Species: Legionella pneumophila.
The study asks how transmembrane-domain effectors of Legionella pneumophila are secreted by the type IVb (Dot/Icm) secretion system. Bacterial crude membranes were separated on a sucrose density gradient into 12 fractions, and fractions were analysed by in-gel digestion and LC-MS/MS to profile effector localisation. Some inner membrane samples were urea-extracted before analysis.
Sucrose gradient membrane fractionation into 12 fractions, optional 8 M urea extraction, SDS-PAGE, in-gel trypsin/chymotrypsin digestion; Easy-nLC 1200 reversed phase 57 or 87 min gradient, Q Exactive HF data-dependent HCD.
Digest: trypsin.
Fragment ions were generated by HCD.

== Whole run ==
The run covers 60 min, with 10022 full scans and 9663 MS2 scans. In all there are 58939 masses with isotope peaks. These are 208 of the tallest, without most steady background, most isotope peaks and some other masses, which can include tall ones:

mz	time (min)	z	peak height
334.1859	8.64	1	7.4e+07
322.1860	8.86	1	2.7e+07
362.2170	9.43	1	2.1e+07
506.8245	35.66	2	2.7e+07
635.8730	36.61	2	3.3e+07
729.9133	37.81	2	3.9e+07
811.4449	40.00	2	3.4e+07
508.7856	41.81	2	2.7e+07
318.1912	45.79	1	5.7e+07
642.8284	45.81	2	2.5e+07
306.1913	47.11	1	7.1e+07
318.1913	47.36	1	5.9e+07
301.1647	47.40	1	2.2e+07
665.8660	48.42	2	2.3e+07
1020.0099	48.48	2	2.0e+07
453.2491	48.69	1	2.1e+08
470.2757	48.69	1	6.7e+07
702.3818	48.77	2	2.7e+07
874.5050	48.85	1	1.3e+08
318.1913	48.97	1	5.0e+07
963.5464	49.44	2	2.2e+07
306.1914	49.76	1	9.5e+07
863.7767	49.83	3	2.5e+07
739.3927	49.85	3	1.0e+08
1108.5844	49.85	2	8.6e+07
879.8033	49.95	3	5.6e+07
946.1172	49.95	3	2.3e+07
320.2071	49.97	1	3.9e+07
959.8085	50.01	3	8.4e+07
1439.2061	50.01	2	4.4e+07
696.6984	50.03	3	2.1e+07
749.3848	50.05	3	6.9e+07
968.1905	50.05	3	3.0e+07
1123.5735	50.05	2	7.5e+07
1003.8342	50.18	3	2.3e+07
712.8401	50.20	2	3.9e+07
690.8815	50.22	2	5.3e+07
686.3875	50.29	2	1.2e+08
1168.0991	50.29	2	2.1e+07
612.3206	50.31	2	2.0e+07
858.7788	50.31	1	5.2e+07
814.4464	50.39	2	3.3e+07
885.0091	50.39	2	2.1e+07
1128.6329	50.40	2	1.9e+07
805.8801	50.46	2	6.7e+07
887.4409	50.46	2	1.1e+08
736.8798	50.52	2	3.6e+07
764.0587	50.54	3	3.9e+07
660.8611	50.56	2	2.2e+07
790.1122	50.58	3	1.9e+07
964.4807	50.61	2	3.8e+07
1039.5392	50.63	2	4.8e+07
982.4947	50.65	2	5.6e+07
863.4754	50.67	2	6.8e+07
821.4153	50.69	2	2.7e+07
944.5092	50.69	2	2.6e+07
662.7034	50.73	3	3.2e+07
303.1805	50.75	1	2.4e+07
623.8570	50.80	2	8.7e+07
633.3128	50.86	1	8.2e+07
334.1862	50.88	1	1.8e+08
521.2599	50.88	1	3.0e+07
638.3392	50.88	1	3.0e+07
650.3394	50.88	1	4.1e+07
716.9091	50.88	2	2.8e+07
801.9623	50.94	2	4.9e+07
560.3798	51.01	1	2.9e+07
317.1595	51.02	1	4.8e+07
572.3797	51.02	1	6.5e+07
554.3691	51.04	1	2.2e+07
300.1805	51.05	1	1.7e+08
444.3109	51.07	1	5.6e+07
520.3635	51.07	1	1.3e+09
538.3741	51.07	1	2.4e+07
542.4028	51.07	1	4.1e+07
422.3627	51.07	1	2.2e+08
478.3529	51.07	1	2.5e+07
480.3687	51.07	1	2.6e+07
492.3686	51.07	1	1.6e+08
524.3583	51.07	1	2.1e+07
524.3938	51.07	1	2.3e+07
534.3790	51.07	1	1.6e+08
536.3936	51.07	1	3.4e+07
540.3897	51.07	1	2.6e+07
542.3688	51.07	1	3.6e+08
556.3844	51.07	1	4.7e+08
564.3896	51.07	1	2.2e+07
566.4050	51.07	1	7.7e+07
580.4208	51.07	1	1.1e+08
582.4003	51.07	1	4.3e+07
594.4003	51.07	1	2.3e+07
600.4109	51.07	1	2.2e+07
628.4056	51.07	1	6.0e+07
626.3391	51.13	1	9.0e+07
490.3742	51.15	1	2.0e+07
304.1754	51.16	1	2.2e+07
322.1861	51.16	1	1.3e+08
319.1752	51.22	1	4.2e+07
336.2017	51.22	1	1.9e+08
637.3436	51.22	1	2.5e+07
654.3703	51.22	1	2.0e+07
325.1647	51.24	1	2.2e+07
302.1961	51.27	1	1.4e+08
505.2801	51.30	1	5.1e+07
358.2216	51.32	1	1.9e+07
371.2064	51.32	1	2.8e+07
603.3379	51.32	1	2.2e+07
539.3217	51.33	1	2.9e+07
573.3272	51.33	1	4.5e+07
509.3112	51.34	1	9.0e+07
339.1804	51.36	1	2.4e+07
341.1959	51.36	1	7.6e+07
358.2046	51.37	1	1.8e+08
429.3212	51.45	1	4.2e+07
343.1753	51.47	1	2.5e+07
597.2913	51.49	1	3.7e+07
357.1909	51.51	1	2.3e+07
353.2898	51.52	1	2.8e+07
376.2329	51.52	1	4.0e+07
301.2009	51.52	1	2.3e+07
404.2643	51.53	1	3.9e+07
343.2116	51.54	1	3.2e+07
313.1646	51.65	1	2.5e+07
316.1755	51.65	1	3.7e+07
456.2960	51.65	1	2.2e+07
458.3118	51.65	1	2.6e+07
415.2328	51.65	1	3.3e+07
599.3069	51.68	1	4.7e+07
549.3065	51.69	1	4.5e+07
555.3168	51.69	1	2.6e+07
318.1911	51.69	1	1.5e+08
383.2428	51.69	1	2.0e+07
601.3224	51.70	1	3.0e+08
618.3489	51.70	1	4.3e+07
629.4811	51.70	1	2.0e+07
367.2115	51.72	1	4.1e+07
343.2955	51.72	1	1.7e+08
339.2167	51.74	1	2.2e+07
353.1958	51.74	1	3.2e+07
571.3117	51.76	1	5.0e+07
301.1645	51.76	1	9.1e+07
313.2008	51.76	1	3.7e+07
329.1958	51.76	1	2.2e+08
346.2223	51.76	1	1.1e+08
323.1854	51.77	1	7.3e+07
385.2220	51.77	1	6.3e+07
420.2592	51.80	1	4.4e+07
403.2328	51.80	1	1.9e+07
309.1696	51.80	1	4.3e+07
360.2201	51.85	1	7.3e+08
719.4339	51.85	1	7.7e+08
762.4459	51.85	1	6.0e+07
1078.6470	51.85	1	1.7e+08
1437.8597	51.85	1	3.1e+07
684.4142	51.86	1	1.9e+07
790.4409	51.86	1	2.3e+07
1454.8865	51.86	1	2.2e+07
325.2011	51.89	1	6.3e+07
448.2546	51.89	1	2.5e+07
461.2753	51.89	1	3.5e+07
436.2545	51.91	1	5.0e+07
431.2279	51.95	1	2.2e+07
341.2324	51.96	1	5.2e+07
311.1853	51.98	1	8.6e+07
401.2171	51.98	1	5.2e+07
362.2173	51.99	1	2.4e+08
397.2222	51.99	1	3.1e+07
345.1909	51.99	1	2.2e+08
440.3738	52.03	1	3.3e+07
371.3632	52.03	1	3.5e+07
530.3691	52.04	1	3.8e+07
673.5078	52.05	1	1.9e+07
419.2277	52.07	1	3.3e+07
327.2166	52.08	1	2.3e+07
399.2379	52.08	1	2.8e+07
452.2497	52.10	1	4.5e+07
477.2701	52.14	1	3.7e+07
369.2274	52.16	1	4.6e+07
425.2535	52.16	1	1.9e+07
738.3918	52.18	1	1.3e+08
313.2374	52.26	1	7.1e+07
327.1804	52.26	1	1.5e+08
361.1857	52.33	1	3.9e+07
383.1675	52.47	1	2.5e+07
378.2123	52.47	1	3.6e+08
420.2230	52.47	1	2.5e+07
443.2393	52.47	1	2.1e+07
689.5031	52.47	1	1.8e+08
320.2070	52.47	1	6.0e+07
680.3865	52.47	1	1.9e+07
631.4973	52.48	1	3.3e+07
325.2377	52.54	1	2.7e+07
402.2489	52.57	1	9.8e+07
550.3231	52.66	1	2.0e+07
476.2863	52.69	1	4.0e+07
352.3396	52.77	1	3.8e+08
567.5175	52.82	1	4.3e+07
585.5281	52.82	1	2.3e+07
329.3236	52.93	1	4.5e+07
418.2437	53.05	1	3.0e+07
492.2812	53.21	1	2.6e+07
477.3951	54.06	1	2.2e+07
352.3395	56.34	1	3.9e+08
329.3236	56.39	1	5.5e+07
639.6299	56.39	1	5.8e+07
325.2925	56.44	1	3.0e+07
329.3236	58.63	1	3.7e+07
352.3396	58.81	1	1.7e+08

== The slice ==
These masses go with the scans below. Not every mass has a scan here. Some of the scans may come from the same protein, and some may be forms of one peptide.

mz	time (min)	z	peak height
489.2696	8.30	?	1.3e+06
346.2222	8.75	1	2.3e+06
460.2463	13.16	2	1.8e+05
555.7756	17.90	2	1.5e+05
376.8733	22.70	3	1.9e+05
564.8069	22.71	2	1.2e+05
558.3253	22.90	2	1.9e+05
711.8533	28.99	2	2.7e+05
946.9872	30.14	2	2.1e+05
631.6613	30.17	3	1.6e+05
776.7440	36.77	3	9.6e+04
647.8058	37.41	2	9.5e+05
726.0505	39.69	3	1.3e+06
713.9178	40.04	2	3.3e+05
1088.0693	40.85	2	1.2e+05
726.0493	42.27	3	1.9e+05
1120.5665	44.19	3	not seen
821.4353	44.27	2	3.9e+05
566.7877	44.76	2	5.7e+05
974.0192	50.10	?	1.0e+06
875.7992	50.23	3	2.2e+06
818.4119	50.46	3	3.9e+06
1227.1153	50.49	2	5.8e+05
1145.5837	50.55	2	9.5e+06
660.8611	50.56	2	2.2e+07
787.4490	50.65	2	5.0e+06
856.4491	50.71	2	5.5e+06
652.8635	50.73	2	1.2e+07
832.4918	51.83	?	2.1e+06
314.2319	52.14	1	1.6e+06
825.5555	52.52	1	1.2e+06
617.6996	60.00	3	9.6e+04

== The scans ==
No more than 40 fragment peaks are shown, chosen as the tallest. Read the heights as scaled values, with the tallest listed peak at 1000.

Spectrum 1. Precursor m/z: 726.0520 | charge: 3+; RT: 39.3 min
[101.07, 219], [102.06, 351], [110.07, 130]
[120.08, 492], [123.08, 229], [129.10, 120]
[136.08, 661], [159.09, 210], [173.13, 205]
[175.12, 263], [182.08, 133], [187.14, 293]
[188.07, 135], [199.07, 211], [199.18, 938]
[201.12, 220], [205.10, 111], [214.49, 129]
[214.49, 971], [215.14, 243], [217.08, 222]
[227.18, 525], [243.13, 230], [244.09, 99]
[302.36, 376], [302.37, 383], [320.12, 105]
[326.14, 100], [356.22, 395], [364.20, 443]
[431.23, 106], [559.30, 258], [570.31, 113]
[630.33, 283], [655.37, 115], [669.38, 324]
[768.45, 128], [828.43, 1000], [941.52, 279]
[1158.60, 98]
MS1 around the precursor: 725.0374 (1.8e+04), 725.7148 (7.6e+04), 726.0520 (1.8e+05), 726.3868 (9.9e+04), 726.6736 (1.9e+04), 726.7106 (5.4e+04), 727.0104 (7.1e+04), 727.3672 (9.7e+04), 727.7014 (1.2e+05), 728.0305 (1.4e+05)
Annotation: y1 +R = 175.12; y3 +QQ = 431.23; y4 +Q = 559.30; y5 +A = 630.33; y6(2+) +P = 364.20; y7 +T = 828.43; y8 +L = 941.52; b2 +IL = 227.18; b3 +E = 356.22; b5 +VD = 570.31; b6 +V = 669.38; b7 +V = 768.45; a2 = 199.18; int LT-CO = 187.14; int SE-H2O = 199.07; int LT = 215.14; int SE = 217.08; int LE = 243.13; Q immonium = 101.07; E immonium = 102.06; Y immonium = 136.08
Top hit: ILEVDVVSYSELTPAQQQR picked at isotope +1 - confident
Protein: ATP synthase subunit delta (atpH, Q5ZR98)

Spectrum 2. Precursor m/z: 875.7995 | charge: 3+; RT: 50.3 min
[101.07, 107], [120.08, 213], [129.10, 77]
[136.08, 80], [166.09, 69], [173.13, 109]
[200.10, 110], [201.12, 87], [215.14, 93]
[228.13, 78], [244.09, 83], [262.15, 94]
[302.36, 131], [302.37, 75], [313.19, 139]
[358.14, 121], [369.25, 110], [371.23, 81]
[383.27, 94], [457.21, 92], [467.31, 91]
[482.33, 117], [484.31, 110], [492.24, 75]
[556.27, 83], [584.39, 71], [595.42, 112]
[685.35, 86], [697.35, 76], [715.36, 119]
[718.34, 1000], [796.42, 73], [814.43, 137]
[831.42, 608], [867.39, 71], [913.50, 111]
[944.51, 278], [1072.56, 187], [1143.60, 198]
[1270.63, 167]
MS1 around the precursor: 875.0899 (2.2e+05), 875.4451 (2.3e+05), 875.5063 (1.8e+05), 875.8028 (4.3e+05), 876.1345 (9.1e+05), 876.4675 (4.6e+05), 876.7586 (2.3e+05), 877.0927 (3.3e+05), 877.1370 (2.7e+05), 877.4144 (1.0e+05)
Annotation: y2 +SR = 262.15; y4 +TE = 492.24; y6 +PE = 718.34; y7 +L = 831.42; y8 +I = 944.51; y9 +Q = 1072.56; y10 +A = 1143.60; b2 +LT = 215.14; b7 = 715.36; b8 +V = 814.43; b9 +V = 913.50; b13 = 1270.63; b7-H2O = 697.35; b8-H2O = 796.42; int AQ = 200.10; int AGD = 244.09; int VVN = 313.19; int NAGD = 358.14; Q immonium = 101.07
Top hit: LTGQESVVVNAGDVLAQILPETESR - confident
Protein: HlyD family efflux transporter periplasmic adaptor subunit (cvaA, A0A378K471)

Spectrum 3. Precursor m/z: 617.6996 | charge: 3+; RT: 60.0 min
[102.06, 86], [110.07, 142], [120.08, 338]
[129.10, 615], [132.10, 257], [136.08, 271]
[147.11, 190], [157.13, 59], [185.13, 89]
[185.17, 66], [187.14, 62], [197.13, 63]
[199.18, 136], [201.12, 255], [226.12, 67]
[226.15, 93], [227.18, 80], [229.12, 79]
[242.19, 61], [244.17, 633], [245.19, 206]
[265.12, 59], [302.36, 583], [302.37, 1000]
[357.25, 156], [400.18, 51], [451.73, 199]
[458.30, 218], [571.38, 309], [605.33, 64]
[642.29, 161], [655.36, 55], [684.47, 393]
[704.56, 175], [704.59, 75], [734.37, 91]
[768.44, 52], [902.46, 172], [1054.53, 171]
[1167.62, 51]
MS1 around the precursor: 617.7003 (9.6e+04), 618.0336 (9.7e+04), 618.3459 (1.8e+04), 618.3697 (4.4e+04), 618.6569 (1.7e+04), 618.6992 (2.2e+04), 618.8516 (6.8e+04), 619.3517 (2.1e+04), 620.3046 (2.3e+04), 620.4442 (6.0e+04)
Annotation: none made
Top hit: none found

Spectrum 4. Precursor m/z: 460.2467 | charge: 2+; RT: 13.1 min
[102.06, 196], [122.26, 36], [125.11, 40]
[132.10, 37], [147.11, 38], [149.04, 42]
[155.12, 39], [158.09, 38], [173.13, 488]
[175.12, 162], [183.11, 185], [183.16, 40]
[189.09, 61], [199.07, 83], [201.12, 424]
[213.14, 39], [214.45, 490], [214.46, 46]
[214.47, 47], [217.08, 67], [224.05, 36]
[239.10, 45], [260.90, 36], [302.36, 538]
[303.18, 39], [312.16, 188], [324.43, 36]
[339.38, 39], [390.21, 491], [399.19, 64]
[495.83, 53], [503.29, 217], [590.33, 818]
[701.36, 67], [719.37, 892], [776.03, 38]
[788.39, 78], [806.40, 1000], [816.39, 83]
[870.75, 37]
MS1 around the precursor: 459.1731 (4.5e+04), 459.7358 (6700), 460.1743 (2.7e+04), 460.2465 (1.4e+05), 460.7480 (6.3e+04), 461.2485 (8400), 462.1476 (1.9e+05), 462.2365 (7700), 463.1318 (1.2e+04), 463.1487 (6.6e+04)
Annotation: y1 +R = 175.12; y2 +Q = 303.18; y3 +S = 390.21; y4 +L = 503.29; y5 +S = 590.33; y6 +E = 719.37; y7 +S = 806.40; b2 +LS = 201.12; y1-NH3 = 158.09; y6-H2O = 701.36; y7-H2O = 788.39; b2-H2O = 183.11; b3-H2O = 312.16; b4-H2O = 399.19; a2 = 173.13; int SE-CO = 189.09; int SE-H2O = 199.07; int SE = 217.08; E immonium = 102.06
Top hit: LSESLSQR - confident
Protein: ATP synthase subunit delta (atpH, Q5ZR98)

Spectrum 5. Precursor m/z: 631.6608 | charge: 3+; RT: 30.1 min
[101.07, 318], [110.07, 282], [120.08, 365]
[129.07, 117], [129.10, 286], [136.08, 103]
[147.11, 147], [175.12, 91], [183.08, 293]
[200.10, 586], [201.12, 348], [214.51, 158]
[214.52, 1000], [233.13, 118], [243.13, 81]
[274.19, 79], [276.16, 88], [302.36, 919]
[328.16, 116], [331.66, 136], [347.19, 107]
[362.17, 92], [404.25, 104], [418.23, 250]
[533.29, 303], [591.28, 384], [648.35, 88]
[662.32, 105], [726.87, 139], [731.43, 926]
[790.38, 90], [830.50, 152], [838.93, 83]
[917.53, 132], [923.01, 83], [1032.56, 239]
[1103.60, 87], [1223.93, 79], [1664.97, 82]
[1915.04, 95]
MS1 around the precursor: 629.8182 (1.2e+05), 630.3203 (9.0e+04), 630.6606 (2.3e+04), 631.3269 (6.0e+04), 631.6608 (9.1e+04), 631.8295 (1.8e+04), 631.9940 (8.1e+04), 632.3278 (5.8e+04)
Annotation: y1 +K = 147.11; y4 +SGL = 404.25; y5 +E = 533.29; y7 +VV = 731.43; y8 +V = 830.50; y9 +S = 917.53; y10 +D = 1032.56; y11 +A = 1103.60; b3 +M[+15.9949]IT = 362.17; b6 +TGA = 591.28; b7 +A = 662.32; b8 +Q = 790.38; y1-H2O = 129.10; a2 = 233.13; int GAA = 200.10; int GAAQ = 328.16; Q immonium = 101.07
Top hit: M[+15.9949]ITTGAAQADSVVVESGLK - confident
Protein: HlyD family efflux transporter periplasmic adaptor subunit (JBJ86_03650, A0AAN5PF27)

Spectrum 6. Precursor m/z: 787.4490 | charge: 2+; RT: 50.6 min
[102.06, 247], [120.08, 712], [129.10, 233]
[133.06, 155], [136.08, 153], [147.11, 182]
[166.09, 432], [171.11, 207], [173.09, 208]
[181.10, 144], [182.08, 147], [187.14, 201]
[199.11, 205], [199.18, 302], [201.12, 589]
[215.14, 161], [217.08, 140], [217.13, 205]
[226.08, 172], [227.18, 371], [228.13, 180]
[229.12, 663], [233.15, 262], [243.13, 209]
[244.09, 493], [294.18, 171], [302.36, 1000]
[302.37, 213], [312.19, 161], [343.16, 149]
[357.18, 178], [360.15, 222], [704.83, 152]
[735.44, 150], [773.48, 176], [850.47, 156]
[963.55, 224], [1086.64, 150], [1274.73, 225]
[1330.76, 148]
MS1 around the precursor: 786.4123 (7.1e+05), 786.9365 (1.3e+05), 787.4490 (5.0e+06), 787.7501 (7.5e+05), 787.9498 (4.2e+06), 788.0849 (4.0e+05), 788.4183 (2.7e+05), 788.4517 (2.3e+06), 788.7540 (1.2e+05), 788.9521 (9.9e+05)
Annotation: y1 +K = 147.11; y6 = 735.44; y7 +D = 850.47; y8 +L = 963.55; y11 +PTI = 1274.73; b2 +DL = 229.12; y1-H2O = 129.10; a2 = 201.12; int PTI-H2O = 294.18; int PTI = 312.19; F immonium = 120.08
Top hit: DLAPTILDFLNITK - probable
Protein: Sulfatase-like hydrolase/transferase (JBJ86_15525, A0AAN5T2Z3)

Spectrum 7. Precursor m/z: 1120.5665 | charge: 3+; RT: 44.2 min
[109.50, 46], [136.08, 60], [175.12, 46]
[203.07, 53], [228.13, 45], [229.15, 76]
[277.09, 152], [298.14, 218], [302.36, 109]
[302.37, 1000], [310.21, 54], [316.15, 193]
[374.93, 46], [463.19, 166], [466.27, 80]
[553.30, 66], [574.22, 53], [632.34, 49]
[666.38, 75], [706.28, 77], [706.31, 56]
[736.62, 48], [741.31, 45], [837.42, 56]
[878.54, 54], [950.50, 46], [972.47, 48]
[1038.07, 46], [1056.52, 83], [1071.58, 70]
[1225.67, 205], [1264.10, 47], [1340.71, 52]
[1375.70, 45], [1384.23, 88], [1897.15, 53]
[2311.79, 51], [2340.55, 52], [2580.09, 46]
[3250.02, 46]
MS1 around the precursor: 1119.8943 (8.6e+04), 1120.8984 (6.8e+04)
Annotation: y4 = 466.27; y5 +S = 553.30; y6 +L = 666.38; y8 +VI = 878.54; y22(2+) = 1225.67; b2 +DS = 203.07; b3 +L = 316.15; b4 +M[+15.9949] = 463.19; y2-NH3 = 229.15; b3-H2O = 298.14; b5-H2O = 574.22; int PVI = 310.21; Y immonium = 136.08
Top hit: DSLM[+15.9949]ESNDPVINQIHVESNQNVVILSGYVK picked at isotope +2 - likely; else DSLM[+15.9949]ESN[+0.9840]DPVINQIHVESNQNVVILSGYVK picked at isotope +1 - unlikely
A deamidated peptide is hard to tell from a heavier isotope of the unmodified one.
Protein: BON domain-containing protein (I8Y58_002270, A0A128Y4Q3)

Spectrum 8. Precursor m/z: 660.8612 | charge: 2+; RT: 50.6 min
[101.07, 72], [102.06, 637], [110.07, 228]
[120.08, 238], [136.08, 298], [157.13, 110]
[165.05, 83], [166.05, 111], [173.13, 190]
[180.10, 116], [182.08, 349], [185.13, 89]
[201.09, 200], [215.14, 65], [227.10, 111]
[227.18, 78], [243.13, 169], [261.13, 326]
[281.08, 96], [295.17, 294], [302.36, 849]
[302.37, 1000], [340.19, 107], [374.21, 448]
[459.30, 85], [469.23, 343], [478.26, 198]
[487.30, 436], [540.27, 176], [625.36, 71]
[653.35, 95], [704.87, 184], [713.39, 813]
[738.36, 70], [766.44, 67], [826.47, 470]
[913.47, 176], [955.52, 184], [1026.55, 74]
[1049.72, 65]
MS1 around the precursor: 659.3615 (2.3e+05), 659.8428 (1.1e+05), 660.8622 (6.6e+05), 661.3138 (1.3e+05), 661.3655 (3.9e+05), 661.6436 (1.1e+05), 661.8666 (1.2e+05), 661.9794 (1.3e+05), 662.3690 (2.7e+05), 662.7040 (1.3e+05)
Annotation: y1 +Y = 182.08; y2 +L = 295.17; b2 +LM[+15.9949] = 261.13; b3 +L = 374.21; b4 +L = 487.30; b6 +PE = 713.39; b7 +I = 826.47; b8 +E = 955.52; b9 +A = 1026.55; a4 = 459.30; int LPE = 340.19; int PEIE = 469.23; int PEIEA = 540.27; int PEIEAL = 653.35; E immonium = 102.06; Y immonium = 136.08
Top hit: LM[+15.9949]LLPEIEALY - confident
Protein: ATP synthase subunit delta (atpH, Q5ZR98)

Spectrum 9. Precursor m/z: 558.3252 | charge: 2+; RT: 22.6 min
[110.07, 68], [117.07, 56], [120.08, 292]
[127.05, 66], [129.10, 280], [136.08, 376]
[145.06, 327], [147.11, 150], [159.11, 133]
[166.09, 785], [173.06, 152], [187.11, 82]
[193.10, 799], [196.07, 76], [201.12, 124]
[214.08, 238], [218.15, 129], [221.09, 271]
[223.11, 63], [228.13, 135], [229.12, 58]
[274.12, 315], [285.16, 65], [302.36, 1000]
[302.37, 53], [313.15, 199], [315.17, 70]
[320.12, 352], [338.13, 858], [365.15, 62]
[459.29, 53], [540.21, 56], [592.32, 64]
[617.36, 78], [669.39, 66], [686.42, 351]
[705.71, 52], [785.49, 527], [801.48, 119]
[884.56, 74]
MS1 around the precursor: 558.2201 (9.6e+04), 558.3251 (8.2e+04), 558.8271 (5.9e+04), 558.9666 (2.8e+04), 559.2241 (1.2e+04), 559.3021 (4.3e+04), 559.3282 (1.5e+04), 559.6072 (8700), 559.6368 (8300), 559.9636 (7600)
Annotation: y1 +K = 147.11; y2 +A = 218.15; y4 +QL = 459.29; y6 +QV = 686.42; y7 +V = 785.49; y8 +V = 884.56; b2 +GS = 145.06; y1-H2O = 129.10; y2-NH3 = 201.12; y6-NH3 = 669.39; b2-H2O = 127.05; b3-H2O = 214.08; b4-H2O = 313.15; a2 = 117.07
Top hit: GSSVVQVQLAK - confident
Protein: HlyD family efflux transporter periplasmic adaptor subunit (JBJ86_03650, A0AAN5PF27)

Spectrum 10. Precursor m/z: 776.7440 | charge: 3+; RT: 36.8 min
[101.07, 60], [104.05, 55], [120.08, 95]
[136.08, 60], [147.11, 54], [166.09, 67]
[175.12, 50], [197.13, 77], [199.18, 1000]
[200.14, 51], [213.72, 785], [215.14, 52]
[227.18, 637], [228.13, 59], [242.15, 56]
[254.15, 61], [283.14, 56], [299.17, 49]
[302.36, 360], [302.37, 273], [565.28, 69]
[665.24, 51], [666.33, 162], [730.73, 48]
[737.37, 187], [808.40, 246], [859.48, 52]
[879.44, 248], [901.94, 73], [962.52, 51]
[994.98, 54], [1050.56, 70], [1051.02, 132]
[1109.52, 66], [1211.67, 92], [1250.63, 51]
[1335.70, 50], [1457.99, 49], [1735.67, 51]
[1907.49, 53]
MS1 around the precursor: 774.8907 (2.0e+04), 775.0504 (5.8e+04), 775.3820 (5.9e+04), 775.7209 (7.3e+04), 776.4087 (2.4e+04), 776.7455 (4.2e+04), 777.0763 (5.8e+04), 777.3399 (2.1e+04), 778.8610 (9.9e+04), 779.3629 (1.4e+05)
Annotation: y1 +K = 147.11; y5 = 565.28; y6 +T = 666.33; y7 +A = 737.37; y8 +A = 808.40; y9 +A = 879.44; y17(2+) = 901.94; y20(2+) +INA = 1051.02; b2 +LI = 227.18; b12 = 1335.70; a2 = 199.18; int IN-CO = 200.14; int IN = 228.13; int QI = 242.15; int INA = 299.17; Q immonium = 101.07
Top hit: LIINATSDHLEQIAAATTETSK picked at isotope +1 - probable
Protein: Dot/Icm T4SS effector Lem20 (lem20, A0AAN5PHN7)

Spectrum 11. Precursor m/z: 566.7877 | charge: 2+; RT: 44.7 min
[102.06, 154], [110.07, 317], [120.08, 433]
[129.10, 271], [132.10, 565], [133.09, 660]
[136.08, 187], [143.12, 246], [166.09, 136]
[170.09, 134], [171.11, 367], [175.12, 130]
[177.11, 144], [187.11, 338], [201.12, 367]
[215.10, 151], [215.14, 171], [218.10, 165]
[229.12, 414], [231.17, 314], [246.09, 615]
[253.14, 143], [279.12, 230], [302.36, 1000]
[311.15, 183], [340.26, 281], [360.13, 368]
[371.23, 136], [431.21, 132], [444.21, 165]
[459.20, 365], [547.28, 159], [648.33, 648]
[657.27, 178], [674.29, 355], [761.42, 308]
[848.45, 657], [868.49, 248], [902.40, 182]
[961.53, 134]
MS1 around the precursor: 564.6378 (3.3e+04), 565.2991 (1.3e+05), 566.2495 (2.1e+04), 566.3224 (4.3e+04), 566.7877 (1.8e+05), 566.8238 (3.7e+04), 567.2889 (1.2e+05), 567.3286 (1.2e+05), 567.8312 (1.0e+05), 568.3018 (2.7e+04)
Annotation: y1 +L = 132.10; y2 +V = 231.17; b2 +NM = 246.09; b3 +N = 360.13; b4 +V = 459.20; b7 +SGA = 674.29; b9 +LD = 902.40; b7-NH3 = 657.27; a2 = 218.10; a4 = 431.21
Top hit: NMNVSGALDVL - confident
Protein: Large ribosomal subunit protein uL22 (rplV, Q5ZYN8)

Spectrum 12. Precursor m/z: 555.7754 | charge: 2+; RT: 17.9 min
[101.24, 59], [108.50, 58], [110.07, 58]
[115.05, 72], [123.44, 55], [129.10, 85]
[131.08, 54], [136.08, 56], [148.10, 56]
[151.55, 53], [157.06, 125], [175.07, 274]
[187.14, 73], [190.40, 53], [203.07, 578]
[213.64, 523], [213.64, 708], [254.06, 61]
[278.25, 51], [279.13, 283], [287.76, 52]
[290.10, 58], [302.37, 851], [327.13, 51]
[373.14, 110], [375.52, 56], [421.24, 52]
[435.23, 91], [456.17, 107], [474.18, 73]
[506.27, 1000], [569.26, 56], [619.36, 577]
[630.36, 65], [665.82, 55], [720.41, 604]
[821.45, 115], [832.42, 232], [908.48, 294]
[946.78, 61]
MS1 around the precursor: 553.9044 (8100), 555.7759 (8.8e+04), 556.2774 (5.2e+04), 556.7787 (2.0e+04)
Annotation: y2 +PY = 279.13; y3 +R = 435.23; y4 +A = 506.27; y5 +I = 619.36; y6 +T = 720.41; y7 +T = 821.45; y8 +S = 908.48; b2 +SD = 203.07; b3 +S = 290.10; b8 = 832.42; b4-H2O = 373.14; b5-H2O = 474.18; a2 = 175.07; Y immonium = 136.08
Top hit: SDSTTIARPY - confident
Protein: ATP synthase subunit delta (atpH, Q5ZR98)

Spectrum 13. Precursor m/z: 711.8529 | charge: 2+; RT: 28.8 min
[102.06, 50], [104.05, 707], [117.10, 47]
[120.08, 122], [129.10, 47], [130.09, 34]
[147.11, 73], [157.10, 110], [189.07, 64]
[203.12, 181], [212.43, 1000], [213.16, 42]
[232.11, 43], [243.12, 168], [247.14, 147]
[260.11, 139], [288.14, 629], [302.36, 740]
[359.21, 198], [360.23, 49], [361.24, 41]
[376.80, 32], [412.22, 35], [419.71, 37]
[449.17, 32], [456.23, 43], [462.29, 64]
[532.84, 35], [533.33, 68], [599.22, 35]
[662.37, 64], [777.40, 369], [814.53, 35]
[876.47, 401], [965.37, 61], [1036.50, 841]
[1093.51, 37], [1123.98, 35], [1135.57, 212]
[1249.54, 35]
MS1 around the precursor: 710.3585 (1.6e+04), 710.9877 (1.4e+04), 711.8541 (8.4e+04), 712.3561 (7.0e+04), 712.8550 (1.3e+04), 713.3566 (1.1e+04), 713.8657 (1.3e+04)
Annotation: y1 +K = 147.11; y3 +TL = 361.24; y4 +T = 462.29; y5 +A = 533.33; y6 +E = 662.37; y7 +D = 777.40; y8 +V = 876.47; y9 +C[+57.0215] = 1036.50; y10 +V = 1135.57; b2 +VG = 157.10; b3 +M = 288.14; y1-NH3 = 130.09; a2 = 129.10; int GM = 189.07; int VC[+57.0215]-CO = 232.11; int VC[+57.0215] = 260.11; E immonium = 102.06; M immonium = 104.05
Top hit: VGMVC[+57.0215]VDEATTLK - confident
Protein: Large ribosomal subunit protein uL22 (rplV, Q5ZYN8)

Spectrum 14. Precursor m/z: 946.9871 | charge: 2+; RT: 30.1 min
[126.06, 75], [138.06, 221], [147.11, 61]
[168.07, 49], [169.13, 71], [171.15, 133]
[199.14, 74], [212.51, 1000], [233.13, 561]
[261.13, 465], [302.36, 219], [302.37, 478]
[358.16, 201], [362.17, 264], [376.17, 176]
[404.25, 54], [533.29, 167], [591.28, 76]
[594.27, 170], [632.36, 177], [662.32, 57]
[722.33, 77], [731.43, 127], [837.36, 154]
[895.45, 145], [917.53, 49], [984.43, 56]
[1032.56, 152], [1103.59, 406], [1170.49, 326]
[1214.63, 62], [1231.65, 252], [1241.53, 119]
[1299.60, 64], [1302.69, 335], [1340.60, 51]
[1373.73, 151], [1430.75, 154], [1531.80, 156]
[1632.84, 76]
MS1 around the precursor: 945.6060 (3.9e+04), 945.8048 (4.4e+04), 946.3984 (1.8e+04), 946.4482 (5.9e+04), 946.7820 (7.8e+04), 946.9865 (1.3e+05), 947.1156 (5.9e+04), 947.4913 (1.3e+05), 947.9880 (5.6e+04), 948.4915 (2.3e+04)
Same neutral mass as scan 5, at another charge and at about the same time. Recurring here: scan 5's b7, y1, y4, y5, y7, y9, y10 and y11.
Annotation: y1 +K = 147.11; y4 +SGL = 404.25; y5 +E = 533.29; y6 +V = 632.36; y7 +V = 731.43; y9 +SV = 917.53; y10 +D = 1032.56; y11 +A = 1103.59; y12 +Q = 1231.65; y13 +A = 1302.69; y14 +A = 1373.73; y15 +G = 1430.75; y16 +T = 1531.80; y17 +T = 1632.84; b2 +M[+15.9949]I = 261.13; b3 +T = 362.17; b6 +TGA = 591.28; b7 +A = 662.32; y12-NH3 = 1214.63; a2 = 233.13; int VV-CO = 171.15; int VV = 199.14
Top hit: M[+15.9949]ITTGAAQADSVVVESGLK - confident
Protein: HlyD family efflux transporter periplasmic adaptor subunit (JBJ86_03650, A0AAN5PF27)

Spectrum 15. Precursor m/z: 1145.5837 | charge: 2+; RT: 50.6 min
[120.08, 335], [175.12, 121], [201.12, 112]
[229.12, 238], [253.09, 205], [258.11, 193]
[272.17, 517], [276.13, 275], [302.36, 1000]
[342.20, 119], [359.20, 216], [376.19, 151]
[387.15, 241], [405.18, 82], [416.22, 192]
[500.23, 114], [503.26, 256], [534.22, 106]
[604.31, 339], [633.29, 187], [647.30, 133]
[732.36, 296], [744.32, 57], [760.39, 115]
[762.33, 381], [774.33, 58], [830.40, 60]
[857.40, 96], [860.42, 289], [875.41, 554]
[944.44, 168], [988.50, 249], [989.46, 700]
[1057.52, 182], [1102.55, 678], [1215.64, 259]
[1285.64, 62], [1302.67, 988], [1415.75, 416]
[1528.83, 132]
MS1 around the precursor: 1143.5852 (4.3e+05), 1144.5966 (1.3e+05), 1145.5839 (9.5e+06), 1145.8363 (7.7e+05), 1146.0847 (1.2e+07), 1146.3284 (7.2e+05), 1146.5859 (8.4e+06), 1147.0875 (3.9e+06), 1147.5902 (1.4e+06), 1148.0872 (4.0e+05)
Annotation: y1 +R = 175.12; y2 +P = 272.17; y3 +S = 359.20; y4 +G = 416.22; y5 +S = 503.26; y6 +T = 604.31; y7 +Q = 732.36; y8 +Q = 860.42; y9 +E = 989.46; y10 +I = 1102.55; y11 +L = 1215.64; y12 +S = 1302.67; y13 +I = 1415.75; y14 +L = 1528.83; b2 +DL = 229.12; b3 +F = 376.19; b5 +QE = 633.29; b6 +E = 762.33; b7 +L = 875.41; b8 +I = 988.50; y12-NH3 = 1285.64; b6-H2O = 744.32; b7-H2O = 857.40; b9-H2O = 1057.52; a2 = 201.12; int QE = 258.11; int FQ = 276.13; int QEE = 387.15; int FQE = 405.18; int QEEL = 500.23; int FQEE = 534.22; F immonium = 120.08
Top hit: DLFQEELISLIEQQTSGSPR - confident
Protein: Tol-Pal system protein TolQ (tolQ, A0A2S6ERX1)

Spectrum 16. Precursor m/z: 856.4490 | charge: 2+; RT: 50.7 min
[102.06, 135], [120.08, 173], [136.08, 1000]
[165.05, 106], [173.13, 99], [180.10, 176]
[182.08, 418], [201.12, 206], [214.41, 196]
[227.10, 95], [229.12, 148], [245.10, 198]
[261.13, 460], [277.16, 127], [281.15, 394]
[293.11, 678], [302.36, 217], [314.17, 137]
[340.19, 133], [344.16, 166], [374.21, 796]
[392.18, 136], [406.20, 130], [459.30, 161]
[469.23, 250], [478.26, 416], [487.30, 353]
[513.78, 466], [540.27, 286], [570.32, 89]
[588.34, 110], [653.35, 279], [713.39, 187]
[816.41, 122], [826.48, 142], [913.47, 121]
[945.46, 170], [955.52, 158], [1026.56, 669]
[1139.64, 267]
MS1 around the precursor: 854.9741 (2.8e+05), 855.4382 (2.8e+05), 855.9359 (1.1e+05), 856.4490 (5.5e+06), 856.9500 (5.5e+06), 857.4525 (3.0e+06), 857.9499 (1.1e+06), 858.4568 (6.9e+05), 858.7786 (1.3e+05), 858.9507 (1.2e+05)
Against scan 8, the neutral mass is about 391.18 Da heavier. The peaks in common include that scan's b2, b3, b4, b6, b7, b8, b9 and y1.
Annotation: y1 +Y = 182.08; y2 +V = 281.15; b2 +LM[+15.9949] = 261.13; b3 +L = 374.21; b4 +L = 487.30; b6 +PE = 713.39; b7 +I = 826.48; b8 +E = 955.52; b9 +A = 1026.56; b10 +L = 1139.64; y3-H2O = 392.18; a4 = 459.30; int EV-CO = 201.12; int PE = 227.10; int EV = 229.12; int LY = 277.16; int YE = 293.11; int IEA = 314.17; int LPE = 340.19; int LYE = 406.20; int PEIE = 469.23; int PEIEA = 540.27; int PEIEAL = 653.35; E immonium = 102.06; Y immonium = 136.08
Top hit: LM[+15.9949]LLPEIEALYEVY - confident
Protein: ATP synthase subunit delta (atpH, Q5ZR98)

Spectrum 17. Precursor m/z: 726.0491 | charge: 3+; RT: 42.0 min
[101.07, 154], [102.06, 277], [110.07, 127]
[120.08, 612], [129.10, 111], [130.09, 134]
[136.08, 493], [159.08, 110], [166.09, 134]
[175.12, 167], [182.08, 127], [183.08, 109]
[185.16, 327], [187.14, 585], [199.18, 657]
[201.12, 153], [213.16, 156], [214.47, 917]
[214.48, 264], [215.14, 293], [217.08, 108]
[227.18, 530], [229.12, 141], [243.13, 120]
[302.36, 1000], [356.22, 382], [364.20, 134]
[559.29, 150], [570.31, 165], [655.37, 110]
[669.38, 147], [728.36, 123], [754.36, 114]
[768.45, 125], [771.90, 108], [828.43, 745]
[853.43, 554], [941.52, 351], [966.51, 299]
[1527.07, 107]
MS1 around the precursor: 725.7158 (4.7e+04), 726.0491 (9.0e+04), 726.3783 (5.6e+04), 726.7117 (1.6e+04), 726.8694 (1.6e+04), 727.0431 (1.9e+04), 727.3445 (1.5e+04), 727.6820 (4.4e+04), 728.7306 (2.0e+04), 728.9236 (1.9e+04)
Annotation: y1 +R = 175.12; y4 +QQQ = 559.29; y6(2+) +PA = 364.20; y7 +T = 828.43; y8 +L = 941.52; b2 +IL = 227.18; b3 +E = 356.22; b5 +VD = 570.31; b6 +V = 669.38; b7 +V = 768.45; a2 = 199.18; Q immonium = 101.07; E immonium = 102.06; Y immonium = 136.08
Top hit: ILEVDVVSYSELTPAQQQR picked at isotope +1 - confident
Protein: ATP synthase subunit delta (atpH, Q5ZR98)

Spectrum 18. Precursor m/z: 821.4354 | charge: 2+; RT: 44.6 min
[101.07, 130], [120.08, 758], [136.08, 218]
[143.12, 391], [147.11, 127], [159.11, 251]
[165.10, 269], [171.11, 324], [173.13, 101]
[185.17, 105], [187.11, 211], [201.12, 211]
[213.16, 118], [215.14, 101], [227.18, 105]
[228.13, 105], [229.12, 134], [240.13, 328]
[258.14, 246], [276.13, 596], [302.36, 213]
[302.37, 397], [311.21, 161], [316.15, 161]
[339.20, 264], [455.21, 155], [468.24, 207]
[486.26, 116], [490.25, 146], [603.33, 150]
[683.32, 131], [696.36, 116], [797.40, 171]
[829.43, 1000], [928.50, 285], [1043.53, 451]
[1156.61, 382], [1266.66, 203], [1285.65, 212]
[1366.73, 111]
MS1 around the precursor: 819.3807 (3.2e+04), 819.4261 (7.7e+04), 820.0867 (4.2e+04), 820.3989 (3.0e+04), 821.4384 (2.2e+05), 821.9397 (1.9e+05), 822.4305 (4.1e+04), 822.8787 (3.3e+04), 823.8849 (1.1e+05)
Annotation: y1 +K = 147.11; y4 +DID = 490.25; y5 +I = 603.33; y7 +PE = 829.43; y8 +V = 928.50; y9 +D = 1043.53; y10 +I = 1156.61; y11 +E = 1285.65; b2 +GI = 171.11; b3 +S = 258.14; b5 +VE = 486.26; b3-H2O = 240.13; b4-H2O = 339.20; b5-H2O = 468.24; b7-H2O = 696.36; a2 = 143.12; int SV-CO = 159.11; int IS-CO = 173.13; int SV = 187.11; int IS = 201.12; int VE = 229.12; int SVE = 316.15; int PEID = 455.21; int PEIDID = 683.32
Top hit: GISVEIDVPEIDIDK - confident
Protein: HlyD family efflux transporter periplasmic adaptor subunit (JBJ86_03650, A0AAN5PF27)

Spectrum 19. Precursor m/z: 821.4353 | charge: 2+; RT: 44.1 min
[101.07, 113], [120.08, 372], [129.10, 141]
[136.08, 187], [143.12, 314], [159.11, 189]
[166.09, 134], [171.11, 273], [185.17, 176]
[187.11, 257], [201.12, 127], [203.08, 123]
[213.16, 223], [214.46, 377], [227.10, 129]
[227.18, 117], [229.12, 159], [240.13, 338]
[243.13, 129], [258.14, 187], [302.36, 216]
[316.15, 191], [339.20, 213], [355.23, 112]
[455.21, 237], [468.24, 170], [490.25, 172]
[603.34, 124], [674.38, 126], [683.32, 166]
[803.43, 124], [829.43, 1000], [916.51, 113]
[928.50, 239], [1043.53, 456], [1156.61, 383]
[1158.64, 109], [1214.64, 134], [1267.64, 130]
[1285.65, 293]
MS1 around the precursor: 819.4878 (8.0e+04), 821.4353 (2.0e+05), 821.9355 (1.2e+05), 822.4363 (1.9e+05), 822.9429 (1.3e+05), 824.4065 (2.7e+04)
Same precursor as scan 18. Shared peaks include that scan's b3, y4, y5, y7, y8, y9, y10 and y11.
Annotation: y4 = 490.25; y5 +I = 603.34; y7 +PE = 829.43; y8 +V = 928.50; y9 +D = 1043.53; y10 +I = 1156.61; y11 +E = 1285.65; b2 +GI = 171.11; b3 +S = 258.14; b12 = 1267.64; y1-H2O = 129.10; b3-H2O = 240.13; b4-H2O = 339.20; b5-H2O = 468.24; a2 = 143.12; int SV-CO = 159.11; int SV = 187.11; int IS = 201.12; int PE = 227.10; int VE = 229.12; int EI = 243.13; int SVE = 316.15; int PEID = 455.21; int PEIDID = 683.32
Top hit: GISVEIDVPEIDIDK - confident
Protein: HlyD family efflux transporter periplasmic adaptor subunit (JBJ86_03650, A0AAN5PF27)

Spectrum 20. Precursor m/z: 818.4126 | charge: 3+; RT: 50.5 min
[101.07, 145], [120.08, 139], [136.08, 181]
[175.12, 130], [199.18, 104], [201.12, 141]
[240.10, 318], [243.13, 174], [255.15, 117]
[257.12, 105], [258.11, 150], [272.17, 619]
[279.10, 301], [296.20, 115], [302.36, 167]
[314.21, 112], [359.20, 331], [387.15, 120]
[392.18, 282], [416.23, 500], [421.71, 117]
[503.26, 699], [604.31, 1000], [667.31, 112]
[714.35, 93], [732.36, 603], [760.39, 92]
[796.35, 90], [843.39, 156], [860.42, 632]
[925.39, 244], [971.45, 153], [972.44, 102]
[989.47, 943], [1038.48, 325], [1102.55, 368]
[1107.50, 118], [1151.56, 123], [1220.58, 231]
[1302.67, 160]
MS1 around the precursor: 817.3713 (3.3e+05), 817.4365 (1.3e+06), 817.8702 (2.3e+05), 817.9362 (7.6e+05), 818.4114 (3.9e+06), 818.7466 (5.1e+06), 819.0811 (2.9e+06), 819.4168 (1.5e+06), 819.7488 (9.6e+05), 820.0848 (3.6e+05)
Relative to scan 15, the neutral mass is about 163.06 Da heavier. Recurring here: that scan's y4, y5, y6, y7, y8, y9, y10 and y12. Moved by the same mass: scan 15's b2 to 392.18 (b3 here), b5 to 796.35 (b6 here), b6 to 925.39 (b7 here), b7 to 1038.48 (b8 here), b8 to 1151.56 (b9 here).
Annotation: y1 +R = 175.12; y2 +P = 272.17; y3 +S = 359.20; y4 +G = 416.23; y5 +S = 503.26; y6 +T = 604.31; y7 +Q = 732.36; y8 +Q = 860.42; y9 +E = 989.47; y10 +I = 1102.55; y12 +SL = 1302.67; b2 +YD = 279.10; b3 +L = 392.18; b5 +FQ = 667.31; b6 +E = 796.35; b7 +E = 925.39; b8 +L = 1038.48; b9 +I = 1151.56; y2-NH3 = 255.15; y7-H2O = 714.35; y8-NH3 = 843.39; y8-H2O(2+) = 421.71; y9-H2O = 971.45; y9-NH3 = 972.44; b10-H2O = 1220.58; int IS = 201.12; int QE-H2O = 240.10; int EL = 243.13; int QQ = 257.12; int QE = 258.11; int LIS-H2O = 296.20; int LIS = 314.21; int QEE = 387.15; Q immonium = 101.07; F immonium = 120.08; Y immonium = 136.08
Top hit: YDLFQEELISLIEQQTSGSPR - confident
Protein: Tol-Pal system protein TolQ (tolQ, A0A2S6ERX1)

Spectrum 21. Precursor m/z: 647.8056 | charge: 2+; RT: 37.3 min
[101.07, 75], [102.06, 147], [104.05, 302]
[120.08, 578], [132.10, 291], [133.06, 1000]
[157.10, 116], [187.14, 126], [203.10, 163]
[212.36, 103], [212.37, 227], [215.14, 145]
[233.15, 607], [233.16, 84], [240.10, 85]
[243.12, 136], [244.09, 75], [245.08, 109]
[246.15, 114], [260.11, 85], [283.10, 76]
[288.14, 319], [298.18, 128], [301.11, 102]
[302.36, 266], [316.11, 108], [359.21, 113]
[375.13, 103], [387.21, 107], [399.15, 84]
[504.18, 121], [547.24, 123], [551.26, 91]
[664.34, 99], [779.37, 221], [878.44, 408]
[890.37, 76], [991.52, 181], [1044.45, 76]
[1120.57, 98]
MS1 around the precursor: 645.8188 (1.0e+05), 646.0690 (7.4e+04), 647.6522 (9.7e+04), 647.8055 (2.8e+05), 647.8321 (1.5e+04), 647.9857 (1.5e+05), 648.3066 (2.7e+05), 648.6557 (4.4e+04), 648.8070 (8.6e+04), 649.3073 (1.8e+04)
Compared with scan 13, this peptide measures about 128.09 Da lighter. The peaks in common include scan 13's b2 and b3. Shifted by that mass: scan 13's y3 to 233.15 (y2 here).
Annotation: y1 +L = 132.10; y2 +T = 233.15; b2 +VG = 157.10; b3 +M = 288.14; b4 +V = 387.21; b5 +C[+57.0215] = 547.24; b8 +VDE = 890.37; y2-H2O = 215.14; b10-H2O = 1044.45; a4 = 359.21; int DEA = 316.11; int C[+57.0215]VD = 375.13; int C[+57.0215]VDE = 504.18; E immonium = 102.06; M immonium = 104.05
Top hit: VGMVC[+57.0215]VDEATTL - confident
Protein: Large ribosomal subunit protein uL22 (rplV, Q5ZYN8)

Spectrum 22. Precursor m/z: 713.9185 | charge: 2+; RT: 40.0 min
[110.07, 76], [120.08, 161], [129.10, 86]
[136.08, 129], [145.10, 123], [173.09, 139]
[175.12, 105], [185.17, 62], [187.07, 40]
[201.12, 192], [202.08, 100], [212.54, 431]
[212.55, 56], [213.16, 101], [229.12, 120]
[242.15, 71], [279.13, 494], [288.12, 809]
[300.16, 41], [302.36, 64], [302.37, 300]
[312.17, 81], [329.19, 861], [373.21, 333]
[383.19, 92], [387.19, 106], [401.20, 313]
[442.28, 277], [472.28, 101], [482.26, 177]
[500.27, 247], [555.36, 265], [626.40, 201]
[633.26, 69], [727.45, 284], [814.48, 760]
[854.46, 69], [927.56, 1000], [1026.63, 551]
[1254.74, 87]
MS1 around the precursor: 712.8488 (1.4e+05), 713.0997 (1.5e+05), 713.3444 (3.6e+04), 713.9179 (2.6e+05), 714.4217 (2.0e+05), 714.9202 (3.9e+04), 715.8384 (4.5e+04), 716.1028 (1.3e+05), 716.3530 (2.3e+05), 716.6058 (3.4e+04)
Annotation: y1 +R = 175.12; y3 +PG = 329.19; y4 +I = 442.28; y5 +L = 555.36; y6 +A = 626.40; y7 +T = 727.45; y8 +S = 814.48; y9 +I = 927.56; y10 +V = 1026.63; y12 +DI = 1254.74; b2 +TA = 173.09; b3 +D = 288.12; b4 +I = 401.20; b5 +V = 500.27; y3-NH3 = 312.17; b4-H2O = 383.19; b5-H2O = 482.26; b9-H2O = 854.46; a2 = 145.10; a4 = 373.21; a5 = 472.28; int IV-CO = 185.17; int AD = 187.07; int IS = 201.12; int IV = 213.16; int DI = 229.12; int ADI = 300.16
Top hit: TADIVISTALIPGR - confident
Protein: NAD(P) transhydrogenase subunit alpha part 1 (JBJ86_10965, A0AAN5PKG1)

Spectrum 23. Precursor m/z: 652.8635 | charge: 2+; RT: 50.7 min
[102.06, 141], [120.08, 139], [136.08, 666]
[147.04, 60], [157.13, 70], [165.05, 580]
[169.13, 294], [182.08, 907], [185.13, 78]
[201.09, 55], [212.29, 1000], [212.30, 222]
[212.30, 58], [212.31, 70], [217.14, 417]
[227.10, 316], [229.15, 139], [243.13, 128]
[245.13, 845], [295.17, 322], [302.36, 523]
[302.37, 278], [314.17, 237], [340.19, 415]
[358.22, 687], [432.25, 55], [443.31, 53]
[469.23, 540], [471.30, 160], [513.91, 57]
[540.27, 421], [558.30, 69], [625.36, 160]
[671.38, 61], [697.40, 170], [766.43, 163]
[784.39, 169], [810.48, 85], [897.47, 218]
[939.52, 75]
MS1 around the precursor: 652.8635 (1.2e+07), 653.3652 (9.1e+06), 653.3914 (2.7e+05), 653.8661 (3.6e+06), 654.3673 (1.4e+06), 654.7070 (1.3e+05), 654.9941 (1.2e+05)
Relative to scan 8, this peptide measures about 16.00 Da lighter. Recurring here: that scan's y1 and y2. Shifted by that mass: that scan's b2 to 245.13, b3 to 358.22, b4 to 471.30, b6 to 697.40, b7 to 810.48.
Annotation: y1 +Y = 182.08; y2 +L = 295.17; b2 +LM = 245.13; b3 +L = 358.22; b4 +L = 471.30; b6 +PE = 697.40; b7 +I = 810.48; b8 +E = 939.52; a2 = 217.14; a4 = 443.31; int IEA = 314.17; int LPE = 340.19; int PEIE = 469.23; int PEIEA = 540.27; E immonium = 102.06; Y immonium = 136.08
Top hit: LMLLPEIEALY - confident
Protein: ATP synthase subunit delta (atpH, Q5ZR98)

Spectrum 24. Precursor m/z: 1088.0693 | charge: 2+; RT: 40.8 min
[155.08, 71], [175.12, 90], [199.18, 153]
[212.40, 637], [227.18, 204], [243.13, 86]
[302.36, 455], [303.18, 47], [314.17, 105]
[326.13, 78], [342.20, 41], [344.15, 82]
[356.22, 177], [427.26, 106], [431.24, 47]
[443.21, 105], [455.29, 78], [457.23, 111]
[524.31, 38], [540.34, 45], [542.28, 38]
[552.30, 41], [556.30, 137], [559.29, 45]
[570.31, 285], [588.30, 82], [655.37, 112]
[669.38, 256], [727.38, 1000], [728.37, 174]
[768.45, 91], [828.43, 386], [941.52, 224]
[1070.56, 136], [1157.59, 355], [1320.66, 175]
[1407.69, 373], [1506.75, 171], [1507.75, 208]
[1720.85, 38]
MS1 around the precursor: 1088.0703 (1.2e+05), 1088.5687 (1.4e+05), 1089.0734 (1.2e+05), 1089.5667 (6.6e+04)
Annotation: y1 +R = 175.12; y2 +Q = 303.18; y3 +Q = 431.24; y4 +Q = 559.29; y6 +PA = 727.38; y7 +T = 828.43; y8 +L = 941.52; y9 +E = 1070.56; y10 +S = 1157.59; y11 +Y = 1320.66; y12 +S = 1407.69; y13 +V = 1506.75; y15 +DV = 1720.85; b2 +IL = 227.18; b3 +E = 356.22; b4 +V = 455.29; b5 +D = 570.31; b6 +V = 669.38; b7 +V = 768.45; b5-H2O = 552.30; a2 = 199.18; int LE = 243.13; int VDV = 314.17; int EVD-H2O = 326.13; int LEV = 342.20; int EVD = 344.15; int EVDV = 443.21; int LEVD = 457.23; y13+i = 1507.75
Top hit: ILEVDVVSYSELTPAQQQR - confident
Protein: ATP synthase subunit delta (atpH, Q5ZR98)

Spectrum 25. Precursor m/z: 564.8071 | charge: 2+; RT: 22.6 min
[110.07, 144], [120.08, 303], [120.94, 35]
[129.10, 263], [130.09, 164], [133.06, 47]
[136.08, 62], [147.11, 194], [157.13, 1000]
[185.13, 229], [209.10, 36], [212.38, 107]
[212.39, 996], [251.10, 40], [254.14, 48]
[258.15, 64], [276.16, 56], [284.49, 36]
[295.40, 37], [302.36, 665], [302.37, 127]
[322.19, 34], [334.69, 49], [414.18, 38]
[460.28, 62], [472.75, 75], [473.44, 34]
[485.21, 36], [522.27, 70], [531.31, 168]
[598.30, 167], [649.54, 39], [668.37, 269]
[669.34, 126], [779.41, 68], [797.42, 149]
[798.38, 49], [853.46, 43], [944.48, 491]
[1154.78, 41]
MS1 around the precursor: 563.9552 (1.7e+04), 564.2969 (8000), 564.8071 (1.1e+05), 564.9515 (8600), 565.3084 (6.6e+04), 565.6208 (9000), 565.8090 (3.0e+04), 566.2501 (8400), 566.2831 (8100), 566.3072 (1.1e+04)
Annotation: y1 +K = 147.11; y2 +E = 276.16; y4 +LA = 460.28; y5 +A = 531.31; y6 +H = 668.37; y6(2+) = 334.69; y7 +E = 797.42; y8 +F = 944.48; y8(2+) = 472.75; b2 +AI = 185.13; b5 +FEH = 598.30; b6 +A = 669.34; b8 +LA = 853.46; y1-H2O = 129.10; y1-NH3 = 130.09; y2-H2O = 258.15; y7-H2O = 779.41; a2 = 157.13; int HA = 209.10; int HAL = 322.19; int FEH = 414.18; int FEHA = 485.21; H immonium = 110.07; F immonium = 120.08
Top hit: AIFEHALAEK - confident
Protein: ATP synthase subunit delta (atpH, Q5ZR98)

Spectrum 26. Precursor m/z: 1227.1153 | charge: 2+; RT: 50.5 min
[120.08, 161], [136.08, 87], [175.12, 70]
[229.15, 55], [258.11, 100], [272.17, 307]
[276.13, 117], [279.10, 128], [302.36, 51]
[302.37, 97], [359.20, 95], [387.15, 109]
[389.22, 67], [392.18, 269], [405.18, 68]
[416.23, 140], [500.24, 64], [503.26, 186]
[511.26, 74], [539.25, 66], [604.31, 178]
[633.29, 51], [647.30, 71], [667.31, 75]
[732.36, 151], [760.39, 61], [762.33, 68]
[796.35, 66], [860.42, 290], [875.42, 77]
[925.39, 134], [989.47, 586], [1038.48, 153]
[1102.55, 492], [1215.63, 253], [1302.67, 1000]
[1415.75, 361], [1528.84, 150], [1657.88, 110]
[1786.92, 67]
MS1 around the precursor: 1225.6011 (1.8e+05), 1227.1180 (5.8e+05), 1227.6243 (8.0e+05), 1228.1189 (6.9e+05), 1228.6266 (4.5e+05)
The same neutral mass as scan 20, in a different charge state and at about the same time. Shared peaks include scan 20's y4, y5, y6, y7, y8, y9, y10 and y12.
Annotation: y1 +R = 175.12; y2 +P = 272.17; y3 +S = 359.20; y4 +G = 416.23; y5 +S = 503.26; y6 +T = 604.31; y7 +Q = 732.36; y8 +Q = 860.42; y9 +E = 989.47; y10 +I = 1102.55; y11 +L = 1215.63; y12 +S = 1302.67; y13 +I = 1415.75; y14 +L = 1528.84; y15 +E = 1657.88; y16 +E = 1786.92; b2 +YD = 279.10; b3 +L = 392.18; b4 +F = 539.25; b5 +Q = 667.31; b6 +E = 796.35; b7 +E = 925.39; b8 +L = 1038.48; a4 = 511.26; int QE = 258.11; int FQ = 276.13; int QEE = 387.15; int LFQ = 389.22; int FQE = 405.18; int QEEL = 500.24; F immonium = 120.08; Y immonium = 136.08
Top hit: YDLFQEELISLIEQQTSGSPR - confident
Protein: Tol-Pal system protein TolQ (tolQ, A0A2S6ERX1)

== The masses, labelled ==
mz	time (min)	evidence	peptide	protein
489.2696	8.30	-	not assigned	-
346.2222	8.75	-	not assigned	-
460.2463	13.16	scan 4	LSESLSQR	atpH
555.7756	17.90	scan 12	SDSTTIARPY	atpH
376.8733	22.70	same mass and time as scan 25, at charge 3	AIFEHALAEK	atpH
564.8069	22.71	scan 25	AIFEHALAEK	atpH
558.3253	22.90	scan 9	GSSVVQVQLAK	HlyD family efflux transporter periplasmic adaptor subunit (A0AAN5PF27)
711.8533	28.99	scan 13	VGMVC[+57.0215]VDEATTLK	rplV
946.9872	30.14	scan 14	M[+15.9949]ITTGAAQADSVVVESGLK	HlyD family efflux transporter periplasmic adaptor subunit (A0AAN5PF27)
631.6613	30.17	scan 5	M[+15.9949]ITTGAAQADSVVVESGLK	HlyD family efflux transporter periplasmic adaptor subunit (A0AAN5PF27)
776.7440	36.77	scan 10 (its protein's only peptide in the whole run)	LIINATSDHLEQIAAATTETSK picked at isotope +1	lem20 (rests on one peptide)
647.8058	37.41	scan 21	VGMVC[+57.0215]VDEATTL	rplV
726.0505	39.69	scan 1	ILEVDVVSYSELTPAQQQR picked at isotope +1	atpH
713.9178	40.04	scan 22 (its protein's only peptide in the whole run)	TADIVISTALIPGR	NAD(P) transhydrogenase subunit alpha part 1 (A0AAN5PKG1) (rests on one peptide)
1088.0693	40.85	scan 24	ILEVDVVSYSELTPAQQQR	atpH
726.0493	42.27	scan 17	ILEVDVVSYSELTPAQQQR picked at isotope +1	atpH
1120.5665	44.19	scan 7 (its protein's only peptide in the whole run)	DSLM[+15.9949]ESNDPVINQIHVESNQNVVILSGYVK picked at isotope +2 (uncertain)	BON domain-containing protein (A0A128Y4Q3) (rests on one peptide)
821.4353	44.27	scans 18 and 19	GISVEIDVPEIDIDK	HlyD family efflux transporter periplasmic adaptor subunit (A0AAN5PF27)
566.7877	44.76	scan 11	NMNVSGALDVL	rplV
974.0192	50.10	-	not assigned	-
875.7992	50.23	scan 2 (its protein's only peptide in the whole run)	LTGQESVVVNAGDVLAQILPETESR	cvaA (rests on one peptide)
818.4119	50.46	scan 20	YDLFQEELISLIEQQTSGSPR	tolQ
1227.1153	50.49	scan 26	YDLFQEELISLIEQQTSGSPR	tolQ
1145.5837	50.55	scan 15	DLFQEELISLIEQQTSGSPR	tolQ
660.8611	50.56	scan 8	LM[+15.9949]LLPEIEALY	atpH
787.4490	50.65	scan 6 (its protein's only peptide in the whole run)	DLAPTILDFLNITK	Sulfatase-like hydrolase/transferase (A0AAN5T2Z3) (rests on one peptide)
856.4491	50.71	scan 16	LM[+15.9949]LLPEIEALYEVY	atpH
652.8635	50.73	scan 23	LMLLPEIEALY	atpH
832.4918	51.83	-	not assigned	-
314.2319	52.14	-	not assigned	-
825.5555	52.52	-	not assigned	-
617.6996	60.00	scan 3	not assigned	-

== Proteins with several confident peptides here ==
- Scans 1, 4, 8, 12, 16, 17, 23, 24 and 25: 6 peptides of ATP synthase subunit delta (atpH, Q5ZR98). These scans cover residues 2-11, 14-23, 89-102 and 109-135 of its 180 residues.
- Scans 5, 9, 14, 18 and 19: 3 peptides of HlyD family efflux transporter periplasmic adaptor subunit (JBJ86_03650, A0AAN5PF27). These scans cover residues 236-250, 338-348 and 355-373 of its 381 residues.
- Scans 11, 13 and 21: 3 peptides of Large ribosomal subunit protein uL22 (rplV, Q5ZYN8). These scans cover residues 27-37 and 72-84 of its 112 residues.
- Scans 15, 20 and 26: 2 peptides of Tol-Pal system protein TolQ (tolQ, A0A2S6ERX1). These scans cover residues 208-228 of its 229 residues.